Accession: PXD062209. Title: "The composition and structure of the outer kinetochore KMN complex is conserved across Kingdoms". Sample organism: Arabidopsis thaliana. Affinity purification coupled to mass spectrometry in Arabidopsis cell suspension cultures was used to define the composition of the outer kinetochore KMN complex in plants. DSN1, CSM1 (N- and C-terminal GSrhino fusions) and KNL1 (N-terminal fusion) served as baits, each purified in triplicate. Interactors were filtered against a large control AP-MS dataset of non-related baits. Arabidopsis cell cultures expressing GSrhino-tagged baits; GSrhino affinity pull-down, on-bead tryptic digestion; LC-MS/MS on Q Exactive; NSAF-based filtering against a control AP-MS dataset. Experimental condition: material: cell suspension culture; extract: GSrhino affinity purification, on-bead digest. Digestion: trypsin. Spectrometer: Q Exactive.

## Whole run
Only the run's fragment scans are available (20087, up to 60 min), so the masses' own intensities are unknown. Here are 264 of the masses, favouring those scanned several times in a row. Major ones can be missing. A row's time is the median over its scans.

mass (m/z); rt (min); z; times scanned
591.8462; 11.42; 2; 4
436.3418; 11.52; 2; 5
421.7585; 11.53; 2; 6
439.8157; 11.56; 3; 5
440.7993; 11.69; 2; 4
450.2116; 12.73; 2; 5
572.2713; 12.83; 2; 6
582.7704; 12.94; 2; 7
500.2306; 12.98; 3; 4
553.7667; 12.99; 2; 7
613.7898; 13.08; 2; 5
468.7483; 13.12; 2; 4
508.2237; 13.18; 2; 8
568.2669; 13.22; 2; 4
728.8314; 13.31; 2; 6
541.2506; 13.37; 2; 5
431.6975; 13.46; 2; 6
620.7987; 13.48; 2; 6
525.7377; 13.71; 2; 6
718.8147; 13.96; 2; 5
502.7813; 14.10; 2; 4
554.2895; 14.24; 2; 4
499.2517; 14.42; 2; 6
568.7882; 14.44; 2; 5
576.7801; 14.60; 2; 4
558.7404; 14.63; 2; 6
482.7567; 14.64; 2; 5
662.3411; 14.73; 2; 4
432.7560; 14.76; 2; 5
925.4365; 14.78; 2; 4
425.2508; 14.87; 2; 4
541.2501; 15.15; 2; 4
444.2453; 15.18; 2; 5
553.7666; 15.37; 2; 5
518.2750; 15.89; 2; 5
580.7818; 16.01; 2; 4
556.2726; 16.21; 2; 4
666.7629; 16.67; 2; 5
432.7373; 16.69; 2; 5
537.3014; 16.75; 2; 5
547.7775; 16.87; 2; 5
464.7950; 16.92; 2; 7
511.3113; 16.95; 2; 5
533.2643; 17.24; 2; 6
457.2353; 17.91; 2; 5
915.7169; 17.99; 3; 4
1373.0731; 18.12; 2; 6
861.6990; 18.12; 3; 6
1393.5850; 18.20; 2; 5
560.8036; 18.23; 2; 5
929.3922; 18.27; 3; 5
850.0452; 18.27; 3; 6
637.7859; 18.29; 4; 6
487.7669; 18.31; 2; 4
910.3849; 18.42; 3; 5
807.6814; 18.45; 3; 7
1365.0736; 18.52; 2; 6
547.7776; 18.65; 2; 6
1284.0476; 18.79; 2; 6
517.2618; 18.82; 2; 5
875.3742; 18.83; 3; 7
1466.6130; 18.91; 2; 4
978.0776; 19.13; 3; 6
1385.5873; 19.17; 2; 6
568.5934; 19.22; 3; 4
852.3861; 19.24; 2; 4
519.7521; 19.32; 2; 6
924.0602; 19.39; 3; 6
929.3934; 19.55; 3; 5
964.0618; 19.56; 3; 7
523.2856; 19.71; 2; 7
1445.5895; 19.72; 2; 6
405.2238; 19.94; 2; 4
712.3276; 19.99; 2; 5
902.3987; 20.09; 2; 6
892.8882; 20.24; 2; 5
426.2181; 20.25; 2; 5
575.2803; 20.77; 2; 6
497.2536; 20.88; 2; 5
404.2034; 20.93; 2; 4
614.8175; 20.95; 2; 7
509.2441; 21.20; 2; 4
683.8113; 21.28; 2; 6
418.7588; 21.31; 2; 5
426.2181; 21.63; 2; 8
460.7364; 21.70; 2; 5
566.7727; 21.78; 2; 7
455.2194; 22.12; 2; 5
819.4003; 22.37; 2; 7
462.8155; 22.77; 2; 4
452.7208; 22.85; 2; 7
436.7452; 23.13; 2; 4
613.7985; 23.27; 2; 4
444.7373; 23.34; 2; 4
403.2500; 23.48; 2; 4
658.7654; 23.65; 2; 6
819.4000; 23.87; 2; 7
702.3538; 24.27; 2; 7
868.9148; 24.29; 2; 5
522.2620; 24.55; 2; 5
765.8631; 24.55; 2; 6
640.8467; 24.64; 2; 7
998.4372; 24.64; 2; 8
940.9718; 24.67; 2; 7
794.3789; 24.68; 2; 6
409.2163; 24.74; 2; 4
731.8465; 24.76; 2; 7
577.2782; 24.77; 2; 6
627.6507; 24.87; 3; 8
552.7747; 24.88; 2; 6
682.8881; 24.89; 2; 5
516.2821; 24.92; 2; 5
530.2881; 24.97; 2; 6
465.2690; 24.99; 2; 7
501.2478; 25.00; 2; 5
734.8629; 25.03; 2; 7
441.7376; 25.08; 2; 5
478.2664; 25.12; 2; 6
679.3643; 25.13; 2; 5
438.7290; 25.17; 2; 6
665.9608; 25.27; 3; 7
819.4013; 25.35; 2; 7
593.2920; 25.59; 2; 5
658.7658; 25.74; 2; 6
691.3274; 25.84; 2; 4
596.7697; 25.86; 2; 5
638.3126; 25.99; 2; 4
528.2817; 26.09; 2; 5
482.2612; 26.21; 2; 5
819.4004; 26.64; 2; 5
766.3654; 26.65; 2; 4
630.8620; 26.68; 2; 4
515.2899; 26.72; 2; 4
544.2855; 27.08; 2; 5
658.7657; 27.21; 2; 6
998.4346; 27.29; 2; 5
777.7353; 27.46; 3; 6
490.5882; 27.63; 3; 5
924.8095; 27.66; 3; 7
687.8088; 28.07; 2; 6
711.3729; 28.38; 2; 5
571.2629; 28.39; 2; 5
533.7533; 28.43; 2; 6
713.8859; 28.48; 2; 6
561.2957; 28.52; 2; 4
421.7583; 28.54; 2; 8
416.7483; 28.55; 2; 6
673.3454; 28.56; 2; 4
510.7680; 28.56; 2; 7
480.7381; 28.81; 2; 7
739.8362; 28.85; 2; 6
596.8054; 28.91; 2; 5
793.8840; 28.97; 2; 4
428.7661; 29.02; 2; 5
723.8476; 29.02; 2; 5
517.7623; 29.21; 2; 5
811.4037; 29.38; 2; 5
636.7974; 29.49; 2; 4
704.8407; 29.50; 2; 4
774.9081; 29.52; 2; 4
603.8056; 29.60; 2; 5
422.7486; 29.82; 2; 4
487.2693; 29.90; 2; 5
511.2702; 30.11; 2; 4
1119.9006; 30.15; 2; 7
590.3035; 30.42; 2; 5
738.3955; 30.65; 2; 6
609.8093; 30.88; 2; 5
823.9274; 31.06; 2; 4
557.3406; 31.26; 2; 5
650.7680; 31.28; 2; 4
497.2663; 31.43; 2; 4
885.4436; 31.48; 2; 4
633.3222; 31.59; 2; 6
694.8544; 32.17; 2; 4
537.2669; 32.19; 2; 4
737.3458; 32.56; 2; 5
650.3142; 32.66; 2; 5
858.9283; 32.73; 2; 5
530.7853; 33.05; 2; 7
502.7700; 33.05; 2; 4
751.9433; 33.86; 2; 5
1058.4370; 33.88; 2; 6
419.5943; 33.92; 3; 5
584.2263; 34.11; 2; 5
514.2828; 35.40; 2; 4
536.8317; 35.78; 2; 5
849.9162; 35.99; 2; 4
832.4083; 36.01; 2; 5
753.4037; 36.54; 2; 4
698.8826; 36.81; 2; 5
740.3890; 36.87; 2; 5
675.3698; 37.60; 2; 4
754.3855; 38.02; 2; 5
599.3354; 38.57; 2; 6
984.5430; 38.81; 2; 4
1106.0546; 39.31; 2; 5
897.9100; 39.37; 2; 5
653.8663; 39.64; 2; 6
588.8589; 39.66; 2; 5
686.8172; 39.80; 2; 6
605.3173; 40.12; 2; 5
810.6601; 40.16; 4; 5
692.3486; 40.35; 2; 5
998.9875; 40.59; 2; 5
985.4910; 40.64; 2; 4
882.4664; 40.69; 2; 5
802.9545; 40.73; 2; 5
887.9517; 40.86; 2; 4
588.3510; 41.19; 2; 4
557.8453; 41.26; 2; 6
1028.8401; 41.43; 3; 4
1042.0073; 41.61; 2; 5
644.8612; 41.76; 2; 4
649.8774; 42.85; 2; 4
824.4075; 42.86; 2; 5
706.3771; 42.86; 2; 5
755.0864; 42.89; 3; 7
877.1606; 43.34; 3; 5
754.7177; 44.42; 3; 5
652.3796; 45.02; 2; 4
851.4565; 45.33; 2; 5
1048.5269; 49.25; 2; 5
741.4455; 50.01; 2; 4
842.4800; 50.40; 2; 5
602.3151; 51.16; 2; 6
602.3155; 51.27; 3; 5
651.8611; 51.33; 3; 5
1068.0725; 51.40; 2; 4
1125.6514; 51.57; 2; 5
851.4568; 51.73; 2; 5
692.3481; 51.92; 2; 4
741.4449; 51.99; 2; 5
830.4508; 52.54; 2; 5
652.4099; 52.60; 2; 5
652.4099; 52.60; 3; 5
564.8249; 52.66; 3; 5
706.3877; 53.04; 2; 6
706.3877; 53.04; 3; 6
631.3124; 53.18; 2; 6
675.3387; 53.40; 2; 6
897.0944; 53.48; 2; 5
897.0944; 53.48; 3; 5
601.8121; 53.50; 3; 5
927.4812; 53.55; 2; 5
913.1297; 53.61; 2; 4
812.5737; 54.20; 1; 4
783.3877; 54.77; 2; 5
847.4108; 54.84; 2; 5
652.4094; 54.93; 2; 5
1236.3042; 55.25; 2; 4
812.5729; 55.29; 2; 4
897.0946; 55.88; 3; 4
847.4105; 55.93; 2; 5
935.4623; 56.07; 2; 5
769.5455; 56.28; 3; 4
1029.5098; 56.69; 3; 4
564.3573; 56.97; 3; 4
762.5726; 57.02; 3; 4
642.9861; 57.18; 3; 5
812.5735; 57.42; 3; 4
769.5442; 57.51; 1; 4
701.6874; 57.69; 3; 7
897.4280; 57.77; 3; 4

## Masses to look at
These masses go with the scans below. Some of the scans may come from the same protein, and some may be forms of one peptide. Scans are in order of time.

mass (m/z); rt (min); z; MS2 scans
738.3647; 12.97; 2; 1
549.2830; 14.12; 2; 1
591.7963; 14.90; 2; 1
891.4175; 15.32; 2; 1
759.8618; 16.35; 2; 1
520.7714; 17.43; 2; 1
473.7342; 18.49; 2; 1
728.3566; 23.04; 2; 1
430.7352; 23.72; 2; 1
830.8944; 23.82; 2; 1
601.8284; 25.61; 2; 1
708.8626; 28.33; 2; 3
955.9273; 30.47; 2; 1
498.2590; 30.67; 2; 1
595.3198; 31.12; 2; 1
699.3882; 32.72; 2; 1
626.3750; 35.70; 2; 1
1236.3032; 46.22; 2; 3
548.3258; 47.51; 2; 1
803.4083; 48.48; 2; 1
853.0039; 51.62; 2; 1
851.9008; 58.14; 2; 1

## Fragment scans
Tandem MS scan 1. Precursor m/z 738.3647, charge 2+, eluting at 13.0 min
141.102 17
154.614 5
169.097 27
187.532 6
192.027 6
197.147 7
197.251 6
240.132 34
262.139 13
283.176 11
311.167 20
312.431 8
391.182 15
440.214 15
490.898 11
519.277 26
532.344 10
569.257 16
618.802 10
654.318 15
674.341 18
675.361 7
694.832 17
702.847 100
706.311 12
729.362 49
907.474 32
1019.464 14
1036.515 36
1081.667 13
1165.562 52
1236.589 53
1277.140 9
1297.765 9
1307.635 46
Explained peaks: y2+ +DK (262.139), y3+ +E (391.182), y4+ +K (519.277), y8+ (907.474), y9+ +E (1036.515), y10+ +E (1165.562), y11+ +A (1236.589), y11++ (618.802), y12+ +A (1307.635), y12++ (654.318), y13++ +P (702.847), b2+ +AP (169.097), b3+ +A (240.132), b4+ +A (311.167), b5+ +E (440.214), b6+ +E (569.257), a2+ (141.102), a4+ (283.176), precursor-H2O++ (729.362)
Best hit: APAAEETTSVKEDK (prob. 0.99)
Source protein: Co-chaperone protein p23-1 (P23-1, Q8L7U4)

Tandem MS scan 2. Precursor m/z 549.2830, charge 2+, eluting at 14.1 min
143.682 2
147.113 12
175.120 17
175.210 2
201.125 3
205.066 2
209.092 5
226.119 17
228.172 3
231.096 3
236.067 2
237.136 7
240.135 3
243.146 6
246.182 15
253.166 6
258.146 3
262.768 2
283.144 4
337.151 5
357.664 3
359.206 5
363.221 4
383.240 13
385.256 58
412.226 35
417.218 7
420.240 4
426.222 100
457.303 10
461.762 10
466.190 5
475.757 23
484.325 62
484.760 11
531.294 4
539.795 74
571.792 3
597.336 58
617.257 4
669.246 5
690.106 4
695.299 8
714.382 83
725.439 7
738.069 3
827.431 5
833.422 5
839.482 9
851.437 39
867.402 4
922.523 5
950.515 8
Explained peaks: y1+ +R (175.120), y3+ +PL (385.256), y5+ +PD (597.336), y6+ +K (725.439), y6++ (363.221), y7+ +N (839.482), y7++ (420.240), y8++ +E (484.760), y8-H2O+ (950.515), y8-H2O++ (475.757), b6-H2O+ (695.299), a2+ (231.096)
Best hit: EENKPDPLR (prob. 0.99)
Source protein: Protein SWOLLEN 1 (SWO1, F4JP43)

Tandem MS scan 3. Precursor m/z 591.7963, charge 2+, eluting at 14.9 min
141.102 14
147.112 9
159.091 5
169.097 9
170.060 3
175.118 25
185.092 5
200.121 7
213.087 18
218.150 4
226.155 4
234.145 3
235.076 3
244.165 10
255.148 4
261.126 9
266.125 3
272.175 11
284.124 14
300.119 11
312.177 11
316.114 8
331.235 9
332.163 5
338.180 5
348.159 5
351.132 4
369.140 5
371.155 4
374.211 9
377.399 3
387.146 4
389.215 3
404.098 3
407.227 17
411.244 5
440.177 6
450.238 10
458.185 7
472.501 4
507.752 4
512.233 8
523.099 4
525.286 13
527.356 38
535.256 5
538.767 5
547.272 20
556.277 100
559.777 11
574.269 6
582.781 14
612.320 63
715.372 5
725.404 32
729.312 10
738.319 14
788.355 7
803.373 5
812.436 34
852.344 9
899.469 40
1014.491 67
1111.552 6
Explained peaks: y1+ +R (175.118), y2+ +H (312.177), y3+ +V (411.244), y4+ +N (525.286), y5+ +S (612.320), y6+ +I (725.404), y7+ +S (812.436), y8+ +S (899.469), y8++ (450.238), y9+ +D (1014.491), y9++ (507.752), y10+ +P (1111.552), y10++ (556.277), b2+ +AP (169.097), b3+ +D (284.124), b4+ +S (371.155), b5+ +S (458.185), y10-H2O++ (547.272), b5-H2O+ (440.177), a2+ (141.102), internal PD-CO (185.092), internal PD (213.087), internal PDS (300.119)
Best hit: APDSSISNVHR (prob. 0.99)
Source protein: Pentatricopeptide repeat-containing protein At2g17670 (At2g17670, Q84J71)

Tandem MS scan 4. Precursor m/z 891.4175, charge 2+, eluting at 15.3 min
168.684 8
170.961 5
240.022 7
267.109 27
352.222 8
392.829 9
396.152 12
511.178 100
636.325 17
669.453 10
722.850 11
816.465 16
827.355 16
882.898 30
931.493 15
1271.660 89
Explained peaks: y8+ (816.465), y9+ +D (931.493), y12+ +PKD (1271.660), b2+ +HE (267.109), b3+ +E (396.152), b4+ +D (511.178), precursor-NH3++ (882.898)
Best hit: HEEDPKDDSIAQQAAK (prob. 0.90)
Source protein: Auxin transport protein BIG (BIG, Q9SRU2)

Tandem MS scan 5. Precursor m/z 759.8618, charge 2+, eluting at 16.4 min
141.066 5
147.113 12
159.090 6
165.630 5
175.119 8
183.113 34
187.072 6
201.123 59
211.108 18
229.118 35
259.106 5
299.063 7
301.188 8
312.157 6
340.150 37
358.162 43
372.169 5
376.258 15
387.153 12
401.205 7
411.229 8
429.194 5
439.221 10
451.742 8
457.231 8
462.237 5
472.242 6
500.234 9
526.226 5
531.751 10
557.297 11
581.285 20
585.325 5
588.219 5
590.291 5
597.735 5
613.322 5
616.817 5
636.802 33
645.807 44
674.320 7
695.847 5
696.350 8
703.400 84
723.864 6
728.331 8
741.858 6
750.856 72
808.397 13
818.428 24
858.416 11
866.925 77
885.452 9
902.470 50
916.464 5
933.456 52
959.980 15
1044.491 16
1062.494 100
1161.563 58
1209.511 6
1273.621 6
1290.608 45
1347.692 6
Explained peaks: y1+ +K (147.113), y3+ +TK (376.258), y6+ +PTE (703.400), y7+ +D (818.428), y8+ +D (933.456), y9+ +E (1062.494), y9++ (531.751), y10+ +V (1161.563), y10++ (581.285), y11+ +E (1290.608), y11++ (645.807), b2+ +EV (229.118), b3+ +E (358.162), b4+ +V (457.231), y7-NH3++ (401.205), y9-H2O+ (1044.491), y11-H2O++ (636.802), b2-H2O+ (211.108), b3-H2O+ (340.150), b4-H2O+ (439.221), a2+ (201.123), precursor-H2O++ (750.856), internal PTETK (557.297)
Best hit: EVEVEDDPTETKK (prob. 0.99)
Source protein: Heat shock protein 90-6, mitochondrial (HSP90-6, F4JFN3)

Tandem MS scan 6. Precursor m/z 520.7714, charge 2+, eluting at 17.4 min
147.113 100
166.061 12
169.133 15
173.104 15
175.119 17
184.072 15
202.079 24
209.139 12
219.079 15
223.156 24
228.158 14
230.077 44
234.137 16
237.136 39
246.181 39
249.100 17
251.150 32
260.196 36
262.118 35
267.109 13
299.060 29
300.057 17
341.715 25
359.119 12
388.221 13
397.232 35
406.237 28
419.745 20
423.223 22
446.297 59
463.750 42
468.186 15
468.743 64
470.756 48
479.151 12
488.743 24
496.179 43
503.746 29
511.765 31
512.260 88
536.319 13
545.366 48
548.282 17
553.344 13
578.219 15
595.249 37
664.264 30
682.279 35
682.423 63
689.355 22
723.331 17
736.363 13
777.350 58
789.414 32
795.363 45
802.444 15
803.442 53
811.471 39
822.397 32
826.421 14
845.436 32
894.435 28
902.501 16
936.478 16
Explained peaks: y1+ +K (147.113), y2+ +V (246.181), y4+ +SL (446.297), y5+ +V (545.366), y6+ +H (682.423), y6++ (341.715), y7+ +E (811.471), y7++ (406.237), y8++ +D (463.750), b2+ +ND (230.077), b3+ +E (359.119), b4+ +H (496.179), b5+ +V (595.249), b6+ +S (682.279), b7+ +L (795.363), b8+ +V (894.435), y7-H2O++ (397.232), b4-NH3+ (479.151), b5-NH3+ (578.219), b6-H2O+ (664.264), b7-H2O+ (777.350), a2+ (202.079), a4+ (468.186), precursor-H2O++ (511.765), precursor-NH3++ (512.260), internal HV-CO (209.139), internal HV (237.136), internal EH-H2O (249.100), internal EH (267.109)
Best hit: NDEHVSLVK (prob. 0.99)
Source protein: 14-3-3-like protein G-BOX factor 14 lambda (GRF6, P48349)

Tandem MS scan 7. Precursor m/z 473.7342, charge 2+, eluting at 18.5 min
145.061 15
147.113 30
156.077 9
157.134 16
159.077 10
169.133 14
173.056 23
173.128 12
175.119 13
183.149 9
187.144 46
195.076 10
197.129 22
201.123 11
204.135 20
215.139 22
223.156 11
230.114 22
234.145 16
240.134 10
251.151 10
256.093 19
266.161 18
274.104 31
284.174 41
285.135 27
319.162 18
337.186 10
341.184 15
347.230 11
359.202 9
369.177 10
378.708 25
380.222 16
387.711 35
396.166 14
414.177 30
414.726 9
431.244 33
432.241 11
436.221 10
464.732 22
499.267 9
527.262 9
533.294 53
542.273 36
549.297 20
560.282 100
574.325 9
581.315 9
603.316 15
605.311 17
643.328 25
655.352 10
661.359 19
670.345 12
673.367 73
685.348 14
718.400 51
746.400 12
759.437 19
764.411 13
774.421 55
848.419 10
Explained peaks: y1+ +K (147.113), y2+ +H (284.174), y3+ +F (431.244), y4+ +E (560.282), y5+ +L (673.367), y5++ (337.186), y6+ +T (774.421), y6++ (387.711), b2+ +GD (173.056), b3+ +T (274.104), y2-H2O+ (266.161), y4-H2O+ (542.273), y5-H2O+ (655.352), y6-H2O++ (378.708), y7-H2O++ (436.221), b3-H2O+ (256.093), b4-H2O+ (369.177), a2+ (145.061), precursor-H2O++ (464.732), internal TL-CO (187.144), internal TL-H2O (197.129), internal TL (215.139), internal FH (285.135), internal EFH-H2O (396.166), internal EFH (414.177), internal LEFH (527.262)
Best hit: GDTLEFHK (prob. 0.99)
Source protein: CBL-interacting serine/threonine-protein kinase 26 (CIPK26, Q84VQ3) (or a close relative)

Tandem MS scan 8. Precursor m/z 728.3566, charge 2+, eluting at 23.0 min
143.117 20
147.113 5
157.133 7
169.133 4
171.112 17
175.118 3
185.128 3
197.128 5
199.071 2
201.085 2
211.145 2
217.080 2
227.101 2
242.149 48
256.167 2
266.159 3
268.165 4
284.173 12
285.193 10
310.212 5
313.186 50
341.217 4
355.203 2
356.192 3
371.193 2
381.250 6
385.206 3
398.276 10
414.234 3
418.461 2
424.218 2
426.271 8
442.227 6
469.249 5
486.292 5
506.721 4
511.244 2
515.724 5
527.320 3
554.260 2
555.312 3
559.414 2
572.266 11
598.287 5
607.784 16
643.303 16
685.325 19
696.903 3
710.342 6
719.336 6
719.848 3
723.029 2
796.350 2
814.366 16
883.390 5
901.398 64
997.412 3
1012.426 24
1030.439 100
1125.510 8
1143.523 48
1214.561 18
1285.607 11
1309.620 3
Explained peaks: y1+ +K (147.113), y2+ +H (284.173), y4+ +NA (469.249), y5+ +E (598.287), y6+ +S (685.325), y7+ +E (814.366), y8+ +S (901.398), y9+ +E (1030.439), y9++ (515.724), y10+ +I (1143.523), y10++ (572.266), y11+ +A (1214.561), y11++ (607.784), y12+ +A (1285.607), y12++ (643.303), b2+ +GL (171.112), b3+ +A (242.149), b4+ +A (313.186), b5+ +I (426.271), b6+ +E (555.312), y2-H2O+ (266.159), y7-H2O+ (796.350), y8-H2O+ (883.390), y9-H2O+ (1012.426), y9-H2O++ (506.721), y10-H2O+ (1125.510), a2+ (143.117), a4+ (285.193), a5+ (398.276), a6+ (527.320), precursor-NH3++ (719.848), internal LA-CO (157.133), internal LA (185.128), internal ES-H2O (199.071), internal ES (217.080), internal LAA (256.167), internal AAIE (385.206)
Best hit: GLAAIESESENAHK (prob. 0.99)
Source protein: Auxin transport protein BIG (BIG, Q9SRU2)

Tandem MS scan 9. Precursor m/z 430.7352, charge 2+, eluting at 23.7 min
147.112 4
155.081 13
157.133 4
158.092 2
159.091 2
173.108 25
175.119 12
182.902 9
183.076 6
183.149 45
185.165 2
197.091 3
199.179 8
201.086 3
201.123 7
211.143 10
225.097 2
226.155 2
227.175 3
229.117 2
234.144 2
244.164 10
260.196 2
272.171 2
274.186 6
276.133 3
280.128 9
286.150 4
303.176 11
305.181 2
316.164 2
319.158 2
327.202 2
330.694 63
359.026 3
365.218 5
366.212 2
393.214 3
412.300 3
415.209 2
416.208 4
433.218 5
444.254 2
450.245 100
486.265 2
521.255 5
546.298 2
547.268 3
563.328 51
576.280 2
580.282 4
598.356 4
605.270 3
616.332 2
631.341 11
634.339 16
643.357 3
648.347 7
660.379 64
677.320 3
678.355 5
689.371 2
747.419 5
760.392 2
Explained peaks: y1+ +R (175.119), y2+ +Q (303.176), y3+ +F (450.245), y4+ +I (563.328), y5+ +P (660.379), y5++ (330.694), y6++ +A (366.212), b2+ +EA (201.086), y1-NH3+ (158.092), y2-NH3+ (286.150), y3-NH3+ (433.218), y4-NH3+ (546.298), y5-NH3+ (643.357), b2-H2O+ (183.076), b3-H2O+ (280.128), b4-H2O+ (393.214), internal PI-CO (183.149), internal PI (211.143), internal FQ (276.133)
Best hit: EAPIFQR (prob. 0.99)
Source protein: EMB2765 (AXX17_At2g35650, A0A178VV92)

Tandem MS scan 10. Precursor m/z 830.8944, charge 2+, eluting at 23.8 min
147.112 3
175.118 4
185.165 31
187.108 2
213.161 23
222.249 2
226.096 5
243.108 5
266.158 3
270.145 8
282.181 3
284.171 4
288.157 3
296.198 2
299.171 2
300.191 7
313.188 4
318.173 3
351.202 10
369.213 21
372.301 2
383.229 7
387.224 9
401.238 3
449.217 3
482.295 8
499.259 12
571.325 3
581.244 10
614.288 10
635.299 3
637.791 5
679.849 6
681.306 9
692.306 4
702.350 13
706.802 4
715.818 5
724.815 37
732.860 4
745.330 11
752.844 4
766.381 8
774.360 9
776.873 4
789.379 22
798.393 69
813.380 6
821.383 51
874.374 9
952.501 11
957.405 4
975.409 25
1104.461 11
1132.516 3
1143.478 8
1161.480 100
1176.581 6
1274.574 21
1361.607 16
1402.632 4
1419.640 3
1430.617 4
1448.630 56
Explained peaks: y1+ +K (147.112), y2+ +H (284.171), y4+ +SQ (499.259), y5+ +D (614.288), y6+ +M (745.330), y7+ +E (874.374), y8+ +T (975.409), y9+ +E (1104.461), y10+ +G (1161.480), y10++ (581.244), y11+ +I (1274.574), y11++ (637.791), y12+ +S (1361.607), y12++ (681.306), y13+ +S (1448.630), y13++ (724.815), y14++ +V (774.360), b2+ +IV (213.161), b3+ +S (300.191), b4+ +S (387.224), y8-H2O+ (957.405), y10-H2O+ (1143.478), y13-H2O+ (1430.617), y13-H2O++ (715.818), b3-H2O+ (282.181), b4-H2O+ (369.213), b5-H2O+ (482.295), a2+ (185.165), internal VS (187.108), internal SSI-H2O (270.145), internal SSI (288.157)
Best hit: IVSSIGETEMDSQHK (prob. 0.99)
Source protein: Auxin transport protein BIG (BIG, Q9SRU2)

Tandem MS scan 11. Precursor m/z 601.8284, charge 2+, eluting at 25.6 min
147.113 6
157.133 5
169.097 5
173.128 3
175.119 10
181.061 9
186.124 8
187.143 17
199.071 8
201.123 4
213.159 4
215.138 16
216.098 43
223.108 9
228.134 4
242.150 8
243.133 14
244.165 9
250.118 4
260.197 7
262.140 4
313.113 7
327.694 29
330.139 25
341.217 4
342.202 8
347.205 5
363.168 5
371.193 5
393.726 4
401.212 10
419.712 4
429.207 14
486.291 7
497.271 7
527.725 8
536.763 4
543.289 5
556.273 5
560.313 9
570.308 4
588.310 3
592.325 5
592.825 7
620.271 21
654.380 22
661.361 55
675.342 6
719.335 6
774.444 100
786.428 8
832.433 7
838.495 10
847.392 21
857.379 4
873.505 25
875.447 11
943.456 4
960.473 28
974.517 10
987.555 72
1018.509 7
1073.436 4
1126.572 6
Explained peaks: y1+ +R (175.119), y3+ +TA (347.205), y5+ +NV (560.313), y6+ +T (661.361), y7+ +I (774.444), y8+ +V (873.505), y9+ +N (987.555), b2+ +SQ (216.098), b3+ +N (330.139), b4+ +V (429.207), y5-NH3+ (543.289), b2-NH3+ (199.071), b3-NH3+ (313.113), a4+ (401.212), precursor-H2O++ (592.825), internal VT-CO (173.128), internal IT-CO (187.143), internal VT (201.123), internal VI (213.159), internal IT (215.138)
Best hit: SQNVITNVTAR (prob. 0.99)
Source protein: Protein HASTY 1 (HST1, Q0WP44)

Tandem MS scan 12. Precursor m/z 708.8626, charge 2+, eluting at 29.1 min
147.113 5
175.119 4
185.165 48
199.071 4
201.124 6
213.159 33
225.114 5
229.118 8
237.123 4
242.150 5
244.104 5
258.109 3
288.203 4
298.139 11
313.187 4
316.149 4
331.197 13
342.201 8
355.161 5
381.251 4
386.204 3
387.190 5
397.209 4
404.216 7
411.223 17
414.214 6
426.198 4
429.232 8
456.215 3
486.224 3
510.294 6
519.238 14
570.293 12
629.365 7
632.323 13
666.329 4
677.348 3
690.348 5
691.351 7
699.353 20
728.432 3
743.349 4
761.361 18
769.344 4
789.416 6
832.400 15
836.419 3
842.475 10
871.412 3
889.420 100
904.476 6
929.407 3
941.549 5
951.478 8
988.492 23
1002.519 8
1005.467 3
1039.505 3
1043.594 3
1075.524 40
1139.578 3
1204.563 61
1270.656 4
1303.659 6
Explained peaks: y1+ +K (147.113), y3+ +QE (404.216), y4+ +D (519.238), y5+ +I (632.323), y6+ +E (761.361), y7+ +A (832.400), y8+ +G (889.420), y9+ +V (988.492), y10+ +S (1075.524), y11+ +E (1204.563), b2+ +IV (213.159), b3+ +E (342.201), b4+ +S (429.232), y3-H2O+ (386.204), y3-NH3+ (387.190), y6-H2O+ (743.349), y8-H2O+ (871.412), b4-H2O+ (411.223), b5-H2O+ (510.294), a2+ (185.165), internal VE-CO (201.124), internal VE (229.118), internal QE (258.109), internal VES-H2O (298.139), internal VES (316.149)
Best hit: IVESVGAEIDQEK (prob. 0.99)
Source protein: Large ribosomal subunit protein P2v (RPP2E, Q9LUK2)

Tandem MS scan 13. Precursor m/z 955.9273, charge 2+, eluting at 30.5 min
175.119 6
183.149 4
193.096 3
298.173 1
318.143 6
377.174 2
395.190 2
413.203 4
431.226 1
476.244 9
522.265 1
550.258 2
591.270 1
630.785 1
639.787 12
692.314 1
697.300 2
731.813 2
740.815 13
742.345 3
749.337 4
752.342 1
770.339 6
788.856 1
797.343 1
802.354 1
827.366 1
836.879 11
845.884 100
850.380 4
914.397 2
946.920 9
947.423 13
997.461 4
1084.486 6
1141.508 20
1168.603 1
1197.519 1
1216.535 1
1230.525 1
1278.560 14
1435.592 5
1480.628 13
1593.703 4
Explained peaks: y1+ +R (175.119), y3+ +SD (377.174), y4+ +V (476.244), y5+ +D (591.270), y6+ +T (692.314), y7+ +G (749.337), y8+ +T (850.380), y9+ +F (997.461), y10+ +S (1084.486), y11+ +G (1141.508), y12+ +H (1278.560), y12++ (639.787), y13++ +D (697.300), y14+ +S (1480.628), y14++ (740.815), y15+ +I (1593.703), y16++ +P (845.884), b3+ +GYP (318.143), b4+ +I (431.226), b7+ +SDH (770.339), b8+ +G (827.366), b9+ +S (914.397), b14+ (1435.592), y12-H2O++ (630.785), y14-H2O++ (731.813), y16-H2O++ (836.879), b7-H2O+ (752.342), b16-H2O++ (802.354), a2+ (193.096), a7+ (742.345), precursor-H2O++ (946.920), precursor-NH3++ (947.423), internal PIS (298.173), internal PISD (413.203), internal PISDH (550.258)
Best hit: GYPISDHGSFTGTDVSDR (prob. 0.99)
Source protein: Flowering time control protein FCA (FCA, O04425)

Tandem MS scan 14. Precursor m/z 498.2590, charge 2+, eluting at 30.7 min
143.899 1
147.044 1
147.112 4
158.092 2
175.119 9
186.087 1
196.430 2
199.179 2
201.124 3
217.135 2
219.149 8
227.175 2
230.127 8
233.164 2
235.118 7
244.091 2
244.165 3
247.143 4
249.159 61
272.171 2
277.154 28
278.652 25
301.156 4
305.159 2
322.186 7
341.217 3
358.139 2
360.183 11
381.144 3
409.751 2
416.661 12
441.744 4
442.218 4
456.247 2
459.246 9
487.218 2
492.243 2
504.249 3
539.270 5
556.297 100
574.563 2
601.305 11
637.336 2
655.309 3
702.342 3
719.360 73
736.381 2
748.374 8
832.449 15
Explained peaks: y1+ +R (175.119), y2+ +F (322.186), y3+ +H (459.246), y4+ +P (556.297), y4++ (278.652), y5+ +Y (719.360), y5++ (360.183), y6+ +L (832.449), b2+ +YL (277.154), y1-NH3+ (158.092), y2-NH3+ (305.159), y3-NH3+ (442.218), y4-NH3+ (539.270), a2+ (249.159), internal PH (235.118)
Best hit: YLYPHFR (prob. 0.99)
Source protein: 26S proteasome non-ATPase regulatory subunit 6 homolog (RPN7, Q93Y35)

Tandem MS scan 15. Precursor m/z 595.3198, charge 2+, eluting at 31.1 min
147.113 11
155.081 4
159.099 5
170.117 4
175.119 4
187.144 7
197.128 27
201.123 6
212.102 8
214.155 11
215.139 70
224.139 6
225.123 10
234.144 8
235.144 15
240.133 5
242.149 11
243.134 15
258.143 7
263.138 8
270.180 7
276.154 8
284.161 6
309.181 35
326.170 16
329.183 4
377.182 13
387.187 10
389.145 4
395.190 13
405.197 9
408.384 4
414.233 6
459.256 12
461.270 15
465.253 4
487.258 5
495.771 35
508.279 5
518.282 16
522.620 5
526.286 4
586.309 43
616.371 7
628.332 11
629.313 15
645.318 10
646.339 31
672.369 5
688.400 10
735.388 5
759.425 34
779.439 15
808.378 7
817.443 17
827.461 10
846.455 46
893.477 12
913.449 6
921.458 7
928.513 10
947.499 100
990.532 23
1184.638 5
Explained peaks: y1+ +K (147.113), y2+ +E (276.154), y3+ +E (405.197), y4+ +L (518.282), y5+ +Q (646.339), y6+ +L (759.425), y7+ +S (846.455), y8+ +T (947.499), b2+ +EI (243.134), y2-H2O+ (258.143), y3-H2O+ (387.187), y5-H2O+ (628.332), y5-NH3+ (629.313), y8-H2O++ (465.253), b2-H2O+ (225.123), b3-H2O+ (326.170), b5-H2O+ (526.286), a2+ (215.139), precursor-H2O++ (586.309), internal SL (201.123), internal LQ-CO (214.155), internal LQ (242.149), internal SLQ (329.183)
Best hit: EITSLQLEEK (prob. 0.99)
Source protein: Vacuolar protein sorting-associated protein 2 homolog 2 (VPS2.2, Q0WTY4)
Probably co-isolated: GVILYGEPGTGK/2 at m/z 595.82, with b3+ (270.180), y5+ (459.256), y7+ (645.318), y8+ (808.378)

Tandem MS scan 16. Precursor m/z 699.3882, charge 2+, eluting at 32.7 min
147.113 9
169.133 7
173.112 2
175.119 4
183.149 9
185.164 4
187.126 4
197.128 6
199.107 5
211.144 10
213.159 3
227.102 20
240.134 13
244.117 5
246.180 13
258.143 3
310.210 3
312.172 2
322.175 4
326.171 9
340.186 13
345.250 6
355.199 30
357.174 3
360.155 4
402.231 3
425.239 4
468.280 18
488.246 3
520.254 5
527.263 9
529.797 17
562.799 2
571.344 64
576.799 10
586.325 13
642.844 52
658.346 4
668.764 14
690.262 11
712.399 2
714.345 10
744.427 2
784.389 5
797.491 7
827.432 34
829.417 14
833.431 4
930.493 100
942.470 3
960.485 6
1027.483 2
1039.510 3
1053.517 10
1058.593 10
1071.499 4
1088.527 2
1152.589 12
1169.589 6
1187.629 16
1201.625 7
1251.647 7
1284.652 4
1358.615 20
Explained peaks: y1+ +K (147.113), y2+ +V (246.180), y3+ +V (345.250), y5+ +PE (571.344), y7+ +FD (833.431), y8+ +P (930.493), y9+ +K (1058.593), y9++ (529.797), y10+ +E (1187.629), y11++ +P (642.844), b2+ +LP (211.144), b3+ +E (340.186), b4+ +K (468.280), b6+ +PF (712.399), b7+ +D (827.432), b9+ +PE (1053.517), b9++ (527.263), b10+ +V (1152.589), b10++ (576.799), b11+ +V (1251.647), b3-H2O+ (322.175), a2+ (183.149), internal PE-CO (199.107), internal PE (227.102), internal EK-H2O (240.134), internal EK (258.143), internal PEV (326.171), internal PEK (355.199), internal PFD (360.155), internal PEVV (425.239), internal KPFD (488.246), internal PEKPFD (714.345)
Best hit: LPEKPFDPEVVK (prob. 0.99)
Source protein: EMB2765 (AXX17_At2g35650, A0A178VV92)

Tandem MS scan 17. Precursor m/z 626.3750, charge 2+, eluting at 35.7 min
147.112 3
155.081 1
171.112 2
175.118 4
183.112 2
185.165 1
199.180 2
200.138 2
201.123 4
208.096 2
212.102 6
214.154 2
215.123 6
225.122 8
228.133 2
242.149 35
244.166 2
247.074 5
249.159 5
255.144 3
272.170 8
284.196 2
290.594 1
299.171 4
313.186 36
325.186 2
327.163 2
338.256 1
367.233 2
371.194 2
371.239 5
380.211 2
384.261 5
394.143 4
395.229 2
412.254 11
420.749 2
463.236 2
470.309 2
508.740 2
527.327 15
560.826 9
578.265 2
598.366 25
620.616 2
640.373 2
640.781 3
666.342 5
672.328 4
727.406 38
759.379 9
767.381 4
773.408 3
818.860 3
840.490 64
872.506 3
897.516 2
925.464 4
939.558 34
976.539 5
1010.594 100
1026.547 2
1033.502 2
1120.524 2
Explained peaks: y1+ +R (175.118), y2+ +P (272.170), y3+ +V (371.239), y4+ +V (470.309), y5+ +G (527.327), y6+ +A (598.366), y7+ +E (727.406), y8+ +I (840.490), y8++ (420.749), y9+ +V (939.558), y10+ +A (1010.594), b2+ +IQ (242.149), b3+ +A (313.186), b4+ +V (412.254), y2-NH3+ (255.144), y11-H2O++ (560.826), b2-NH3+ (225.122), b4-NH3+ (395.229), a2+ (214.154), a4+ (384.261), internal AV (171.112), internal AGV (228.133), internal AVI (284.196), internal QAV (299.171)
Best hit: IQAVIEAGVVPR (prob. 0.99)
Source protein: Importin subunit alpha-3 (IMPA3, O04294)

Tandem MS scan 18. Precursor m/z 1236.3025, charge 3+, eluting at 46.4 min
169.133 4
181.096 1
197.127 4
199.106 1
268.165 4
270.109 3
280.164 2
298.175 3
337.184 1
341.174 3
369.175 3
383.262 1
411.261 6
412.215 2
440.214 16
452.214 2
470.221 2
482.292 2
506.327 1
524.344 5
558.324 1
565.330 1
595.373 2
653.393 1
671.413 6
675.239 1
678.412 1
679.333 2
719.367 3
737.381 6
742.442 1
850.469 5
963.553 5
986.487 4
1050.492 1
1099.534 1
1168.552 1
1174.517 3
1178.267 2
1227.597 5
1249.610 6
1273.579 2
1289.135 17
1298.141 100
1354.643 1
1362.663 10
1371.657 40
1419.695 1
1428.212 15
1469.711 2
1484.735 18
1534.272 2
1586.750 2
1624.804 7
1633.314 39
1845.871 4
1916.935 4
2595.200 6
Explained peaks: none made
Best hit: unidentified

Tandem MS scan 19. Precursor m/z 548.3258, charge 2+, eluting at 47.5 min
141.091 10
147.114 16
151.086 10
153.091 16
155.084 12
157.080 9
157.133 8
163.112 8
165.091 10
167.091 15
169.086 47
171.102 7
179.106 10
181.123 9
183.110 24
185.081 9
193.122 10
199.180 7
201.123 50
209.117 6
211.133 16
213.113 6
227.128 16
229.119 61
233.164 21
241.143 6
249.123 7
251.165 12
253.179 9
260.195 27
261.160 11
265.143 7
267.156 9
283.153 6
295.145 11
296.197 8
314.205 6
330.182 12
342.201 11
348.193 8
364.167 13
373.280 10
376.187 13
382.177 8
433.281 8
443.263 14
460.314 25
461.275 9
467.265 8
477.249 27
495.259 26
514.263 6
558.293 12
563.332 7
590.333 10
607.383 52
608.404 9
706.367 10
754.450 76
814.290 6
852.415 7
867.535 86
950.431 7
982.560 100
Explained peaks: y1+ +K (147.114), y2+ +I (260.195), y3+ +L (373.280), y4+ +S (460.314), y5+ +F (607.383), y6+ +F (754.450), y7+ +L (867.535), y8+ +D (982.560), b2+ +ID (229.119), b3+ +L (342.201), a2+ (201.123), a3+ (314.205), internal LF-CO (233.164), internal LF (261.160), internal FF (295.145), internal FSL-H2O (330.182), internal FSL (348.193), internal FFS-H2O (364.167), internal DLF (376.187), internal FFS (382.177), internal FSLI (461.275), internal LFFS (495.259)
Best hit: IDLFFSLIK (prob. 0.99)
Source protein: Large ribosomal subunit protein P2v (RPP2E, Q9LUK2)

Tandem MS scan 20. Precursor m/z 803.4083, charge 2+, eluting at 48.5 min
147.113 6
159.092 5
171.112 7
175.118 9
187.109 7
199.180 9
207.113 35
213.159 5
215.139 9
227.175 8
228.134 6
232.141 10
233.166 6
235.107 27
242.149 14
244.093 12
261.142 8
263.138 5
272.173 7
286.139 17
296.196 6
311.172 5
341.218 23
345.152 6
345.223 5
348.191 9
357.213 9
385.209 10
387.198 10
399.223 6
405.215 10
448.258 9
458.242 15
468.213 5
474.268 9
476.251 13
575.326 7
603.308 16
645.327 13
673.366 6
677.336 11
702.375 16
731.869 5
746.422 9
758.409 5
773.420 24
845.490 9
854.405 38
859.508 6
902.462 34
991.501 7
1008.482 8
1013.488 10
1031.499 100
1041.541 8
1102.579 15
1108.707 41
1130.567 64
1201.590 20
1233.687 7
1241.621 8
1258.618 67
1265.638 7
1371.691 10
Explained peaks: y1+ +R (175.118), y2+ +G (232.141), y3+ +I (345.223), y4+ +E (474.268), y5+ +E (603.308), y6+ +V (702.375), y7+ +A (773.420), y8+ +E (902.462), y9+ +E (1031.499), y10+ +V (1130.567), y11+ +A (1201.590), y12+ +G (1258.618), y13+ +L (1371.691), b2+ +SF (235.107), b3+ +L (348.191), b4+ +G (405.215), b5+ +A (476.251), b6+ +V (575.326), y9-H2O+ (1013.488), y12-NH3+ (1241.621), b4-H2O+ (387.198), b5-H2O+ (458.242), a2+ (207.113), a5+ (448.258), internal LG (171.112), internal GAV (228.134), internal LGA (242.149), internal LGAV (341.218)
Best hit: SFLGAVEEAVEEIGR (prob. 0.99)
Source protein: PWWP domain-containing protein 3 (PDP3, Q9FNE4)

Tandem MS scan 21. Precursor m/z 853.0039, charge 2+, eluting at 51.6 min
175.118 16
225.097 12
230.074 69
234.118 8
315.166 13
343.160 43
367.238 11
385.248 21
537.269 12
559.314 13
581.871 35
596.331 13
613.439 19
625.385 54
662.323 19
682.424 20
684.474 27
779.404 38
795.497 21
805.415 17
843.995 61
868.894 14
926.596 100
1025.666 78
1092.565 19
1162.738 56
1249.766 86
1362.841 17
Explained peaks: y1+ +R (175.118), y5+ (613.439), y6+ +A (684.474), y8+ +LE (926.596), y9+ +V (1025.666), y10+ +H (1162.738), y10++ (581.871), y11+ +S (1249.766), y11++ (625.385), y12+ +L (1362.841), y14++ +NL (795.497), b2+ +DN (230.074), b3+ +L (343.160), b7+ (779.404), b10+ +LEA (1092.565), b6-H2O+ (662.323), a3+ (315.166), precursor-H2O++ (843.995), internal SH (225.097)
Best hit: DNLLSHVLEALIVIR (prob. 0.99)
Source protein: Auxin transport protein BIG (BIG, Q9SRU2)

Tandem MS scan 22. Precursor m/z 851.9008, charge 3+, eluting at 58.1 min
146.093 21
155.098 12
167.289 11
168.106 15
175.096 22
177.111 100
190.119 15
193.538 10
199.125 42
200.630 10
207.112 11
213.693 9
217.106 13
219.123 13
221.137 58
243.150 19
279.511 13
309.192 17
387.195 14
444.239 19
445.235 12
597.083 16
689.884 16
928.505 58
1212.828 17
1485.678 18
Explained peaks: none made
Best hit: no confident match

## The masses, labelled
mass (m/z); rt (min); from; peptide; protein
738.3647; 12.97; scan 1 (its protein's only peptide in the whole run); APAAEETTSVKEDK; P23-1 (rests on one peptide)
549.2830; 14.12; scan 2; EENKPDPLR; SWO1
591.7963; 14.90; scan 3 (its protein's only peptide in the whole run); APDSSISNVHR; At2g17670 (rests on one peptide)
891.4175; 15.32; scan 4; HEEDPKDDSIAQQAAK; BIG
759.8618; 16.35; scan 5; EVEVEDDPTETKK; HSP90-6
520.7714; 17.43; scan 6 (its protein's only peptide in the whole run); NDEHVSLVK; GRF6 (rests on one peptide)
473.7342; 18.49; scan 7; GDTLEFHK; CIPK26 (or a close relative)
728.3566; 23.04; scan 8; GLAAIESESENAHK; BIG
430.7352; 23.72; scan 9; EAPIFQR; EMB2765 (A0A178VV92)
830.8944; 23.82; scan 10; IVSSIGETEMDSQHK; BIG
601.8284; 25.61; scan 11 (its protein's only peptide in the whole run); SQNVITNVTAR; HST1 (rests on one peptide)
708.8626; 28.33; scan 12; IVESVGAEIDQEK; RPP2E
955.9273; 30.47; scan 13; GYPISDHGSFTGTDVSDR; FCA
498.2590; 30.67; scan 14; YLYPHFR; RPN7
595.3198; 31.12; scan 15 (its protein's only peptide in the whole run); EITSLQLEEK; VPS2.2 (rests on one peptide)
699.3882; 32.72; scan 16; LPEKPFDPEVVK; EMB2765 (A0A178VV92)
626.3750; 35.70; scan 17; IQAVIEAGVVPR; IMPA3
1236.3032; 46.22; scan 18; no label; -
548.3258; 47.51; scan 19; IDLFFSLIK; RPP2E
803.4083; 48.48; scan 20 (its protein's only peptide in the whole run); SFLGAVEEAVEEIGR; PDP3 (rests on one peptide)
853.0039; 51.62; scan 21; DNLLSHVLEALIVIR; BIG
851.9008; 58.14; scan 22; no label; -

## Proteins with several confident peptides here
- Scans 4, 8, 10 and 21: 4 peptides of Auxin transport protein BIG (BIG, Q9SRU2). These scans cover residues 3539-3552, 3567-3581, 4070-4084 and 4488-4503 of its 5098 residues.
- Scans 9 and 16: 2 peptides of EMB2765 (AXX17_At2g35650, A0A178VV92). These scans cover residues 70-81 and 1223-1229 of its 1509 residues.
- Scans 12 and 19: 2 peptides of Large ribosomal subunit protein P2v (RPP2E, Q9LUK2). These scans cover residues 26-47 of its 114 residues.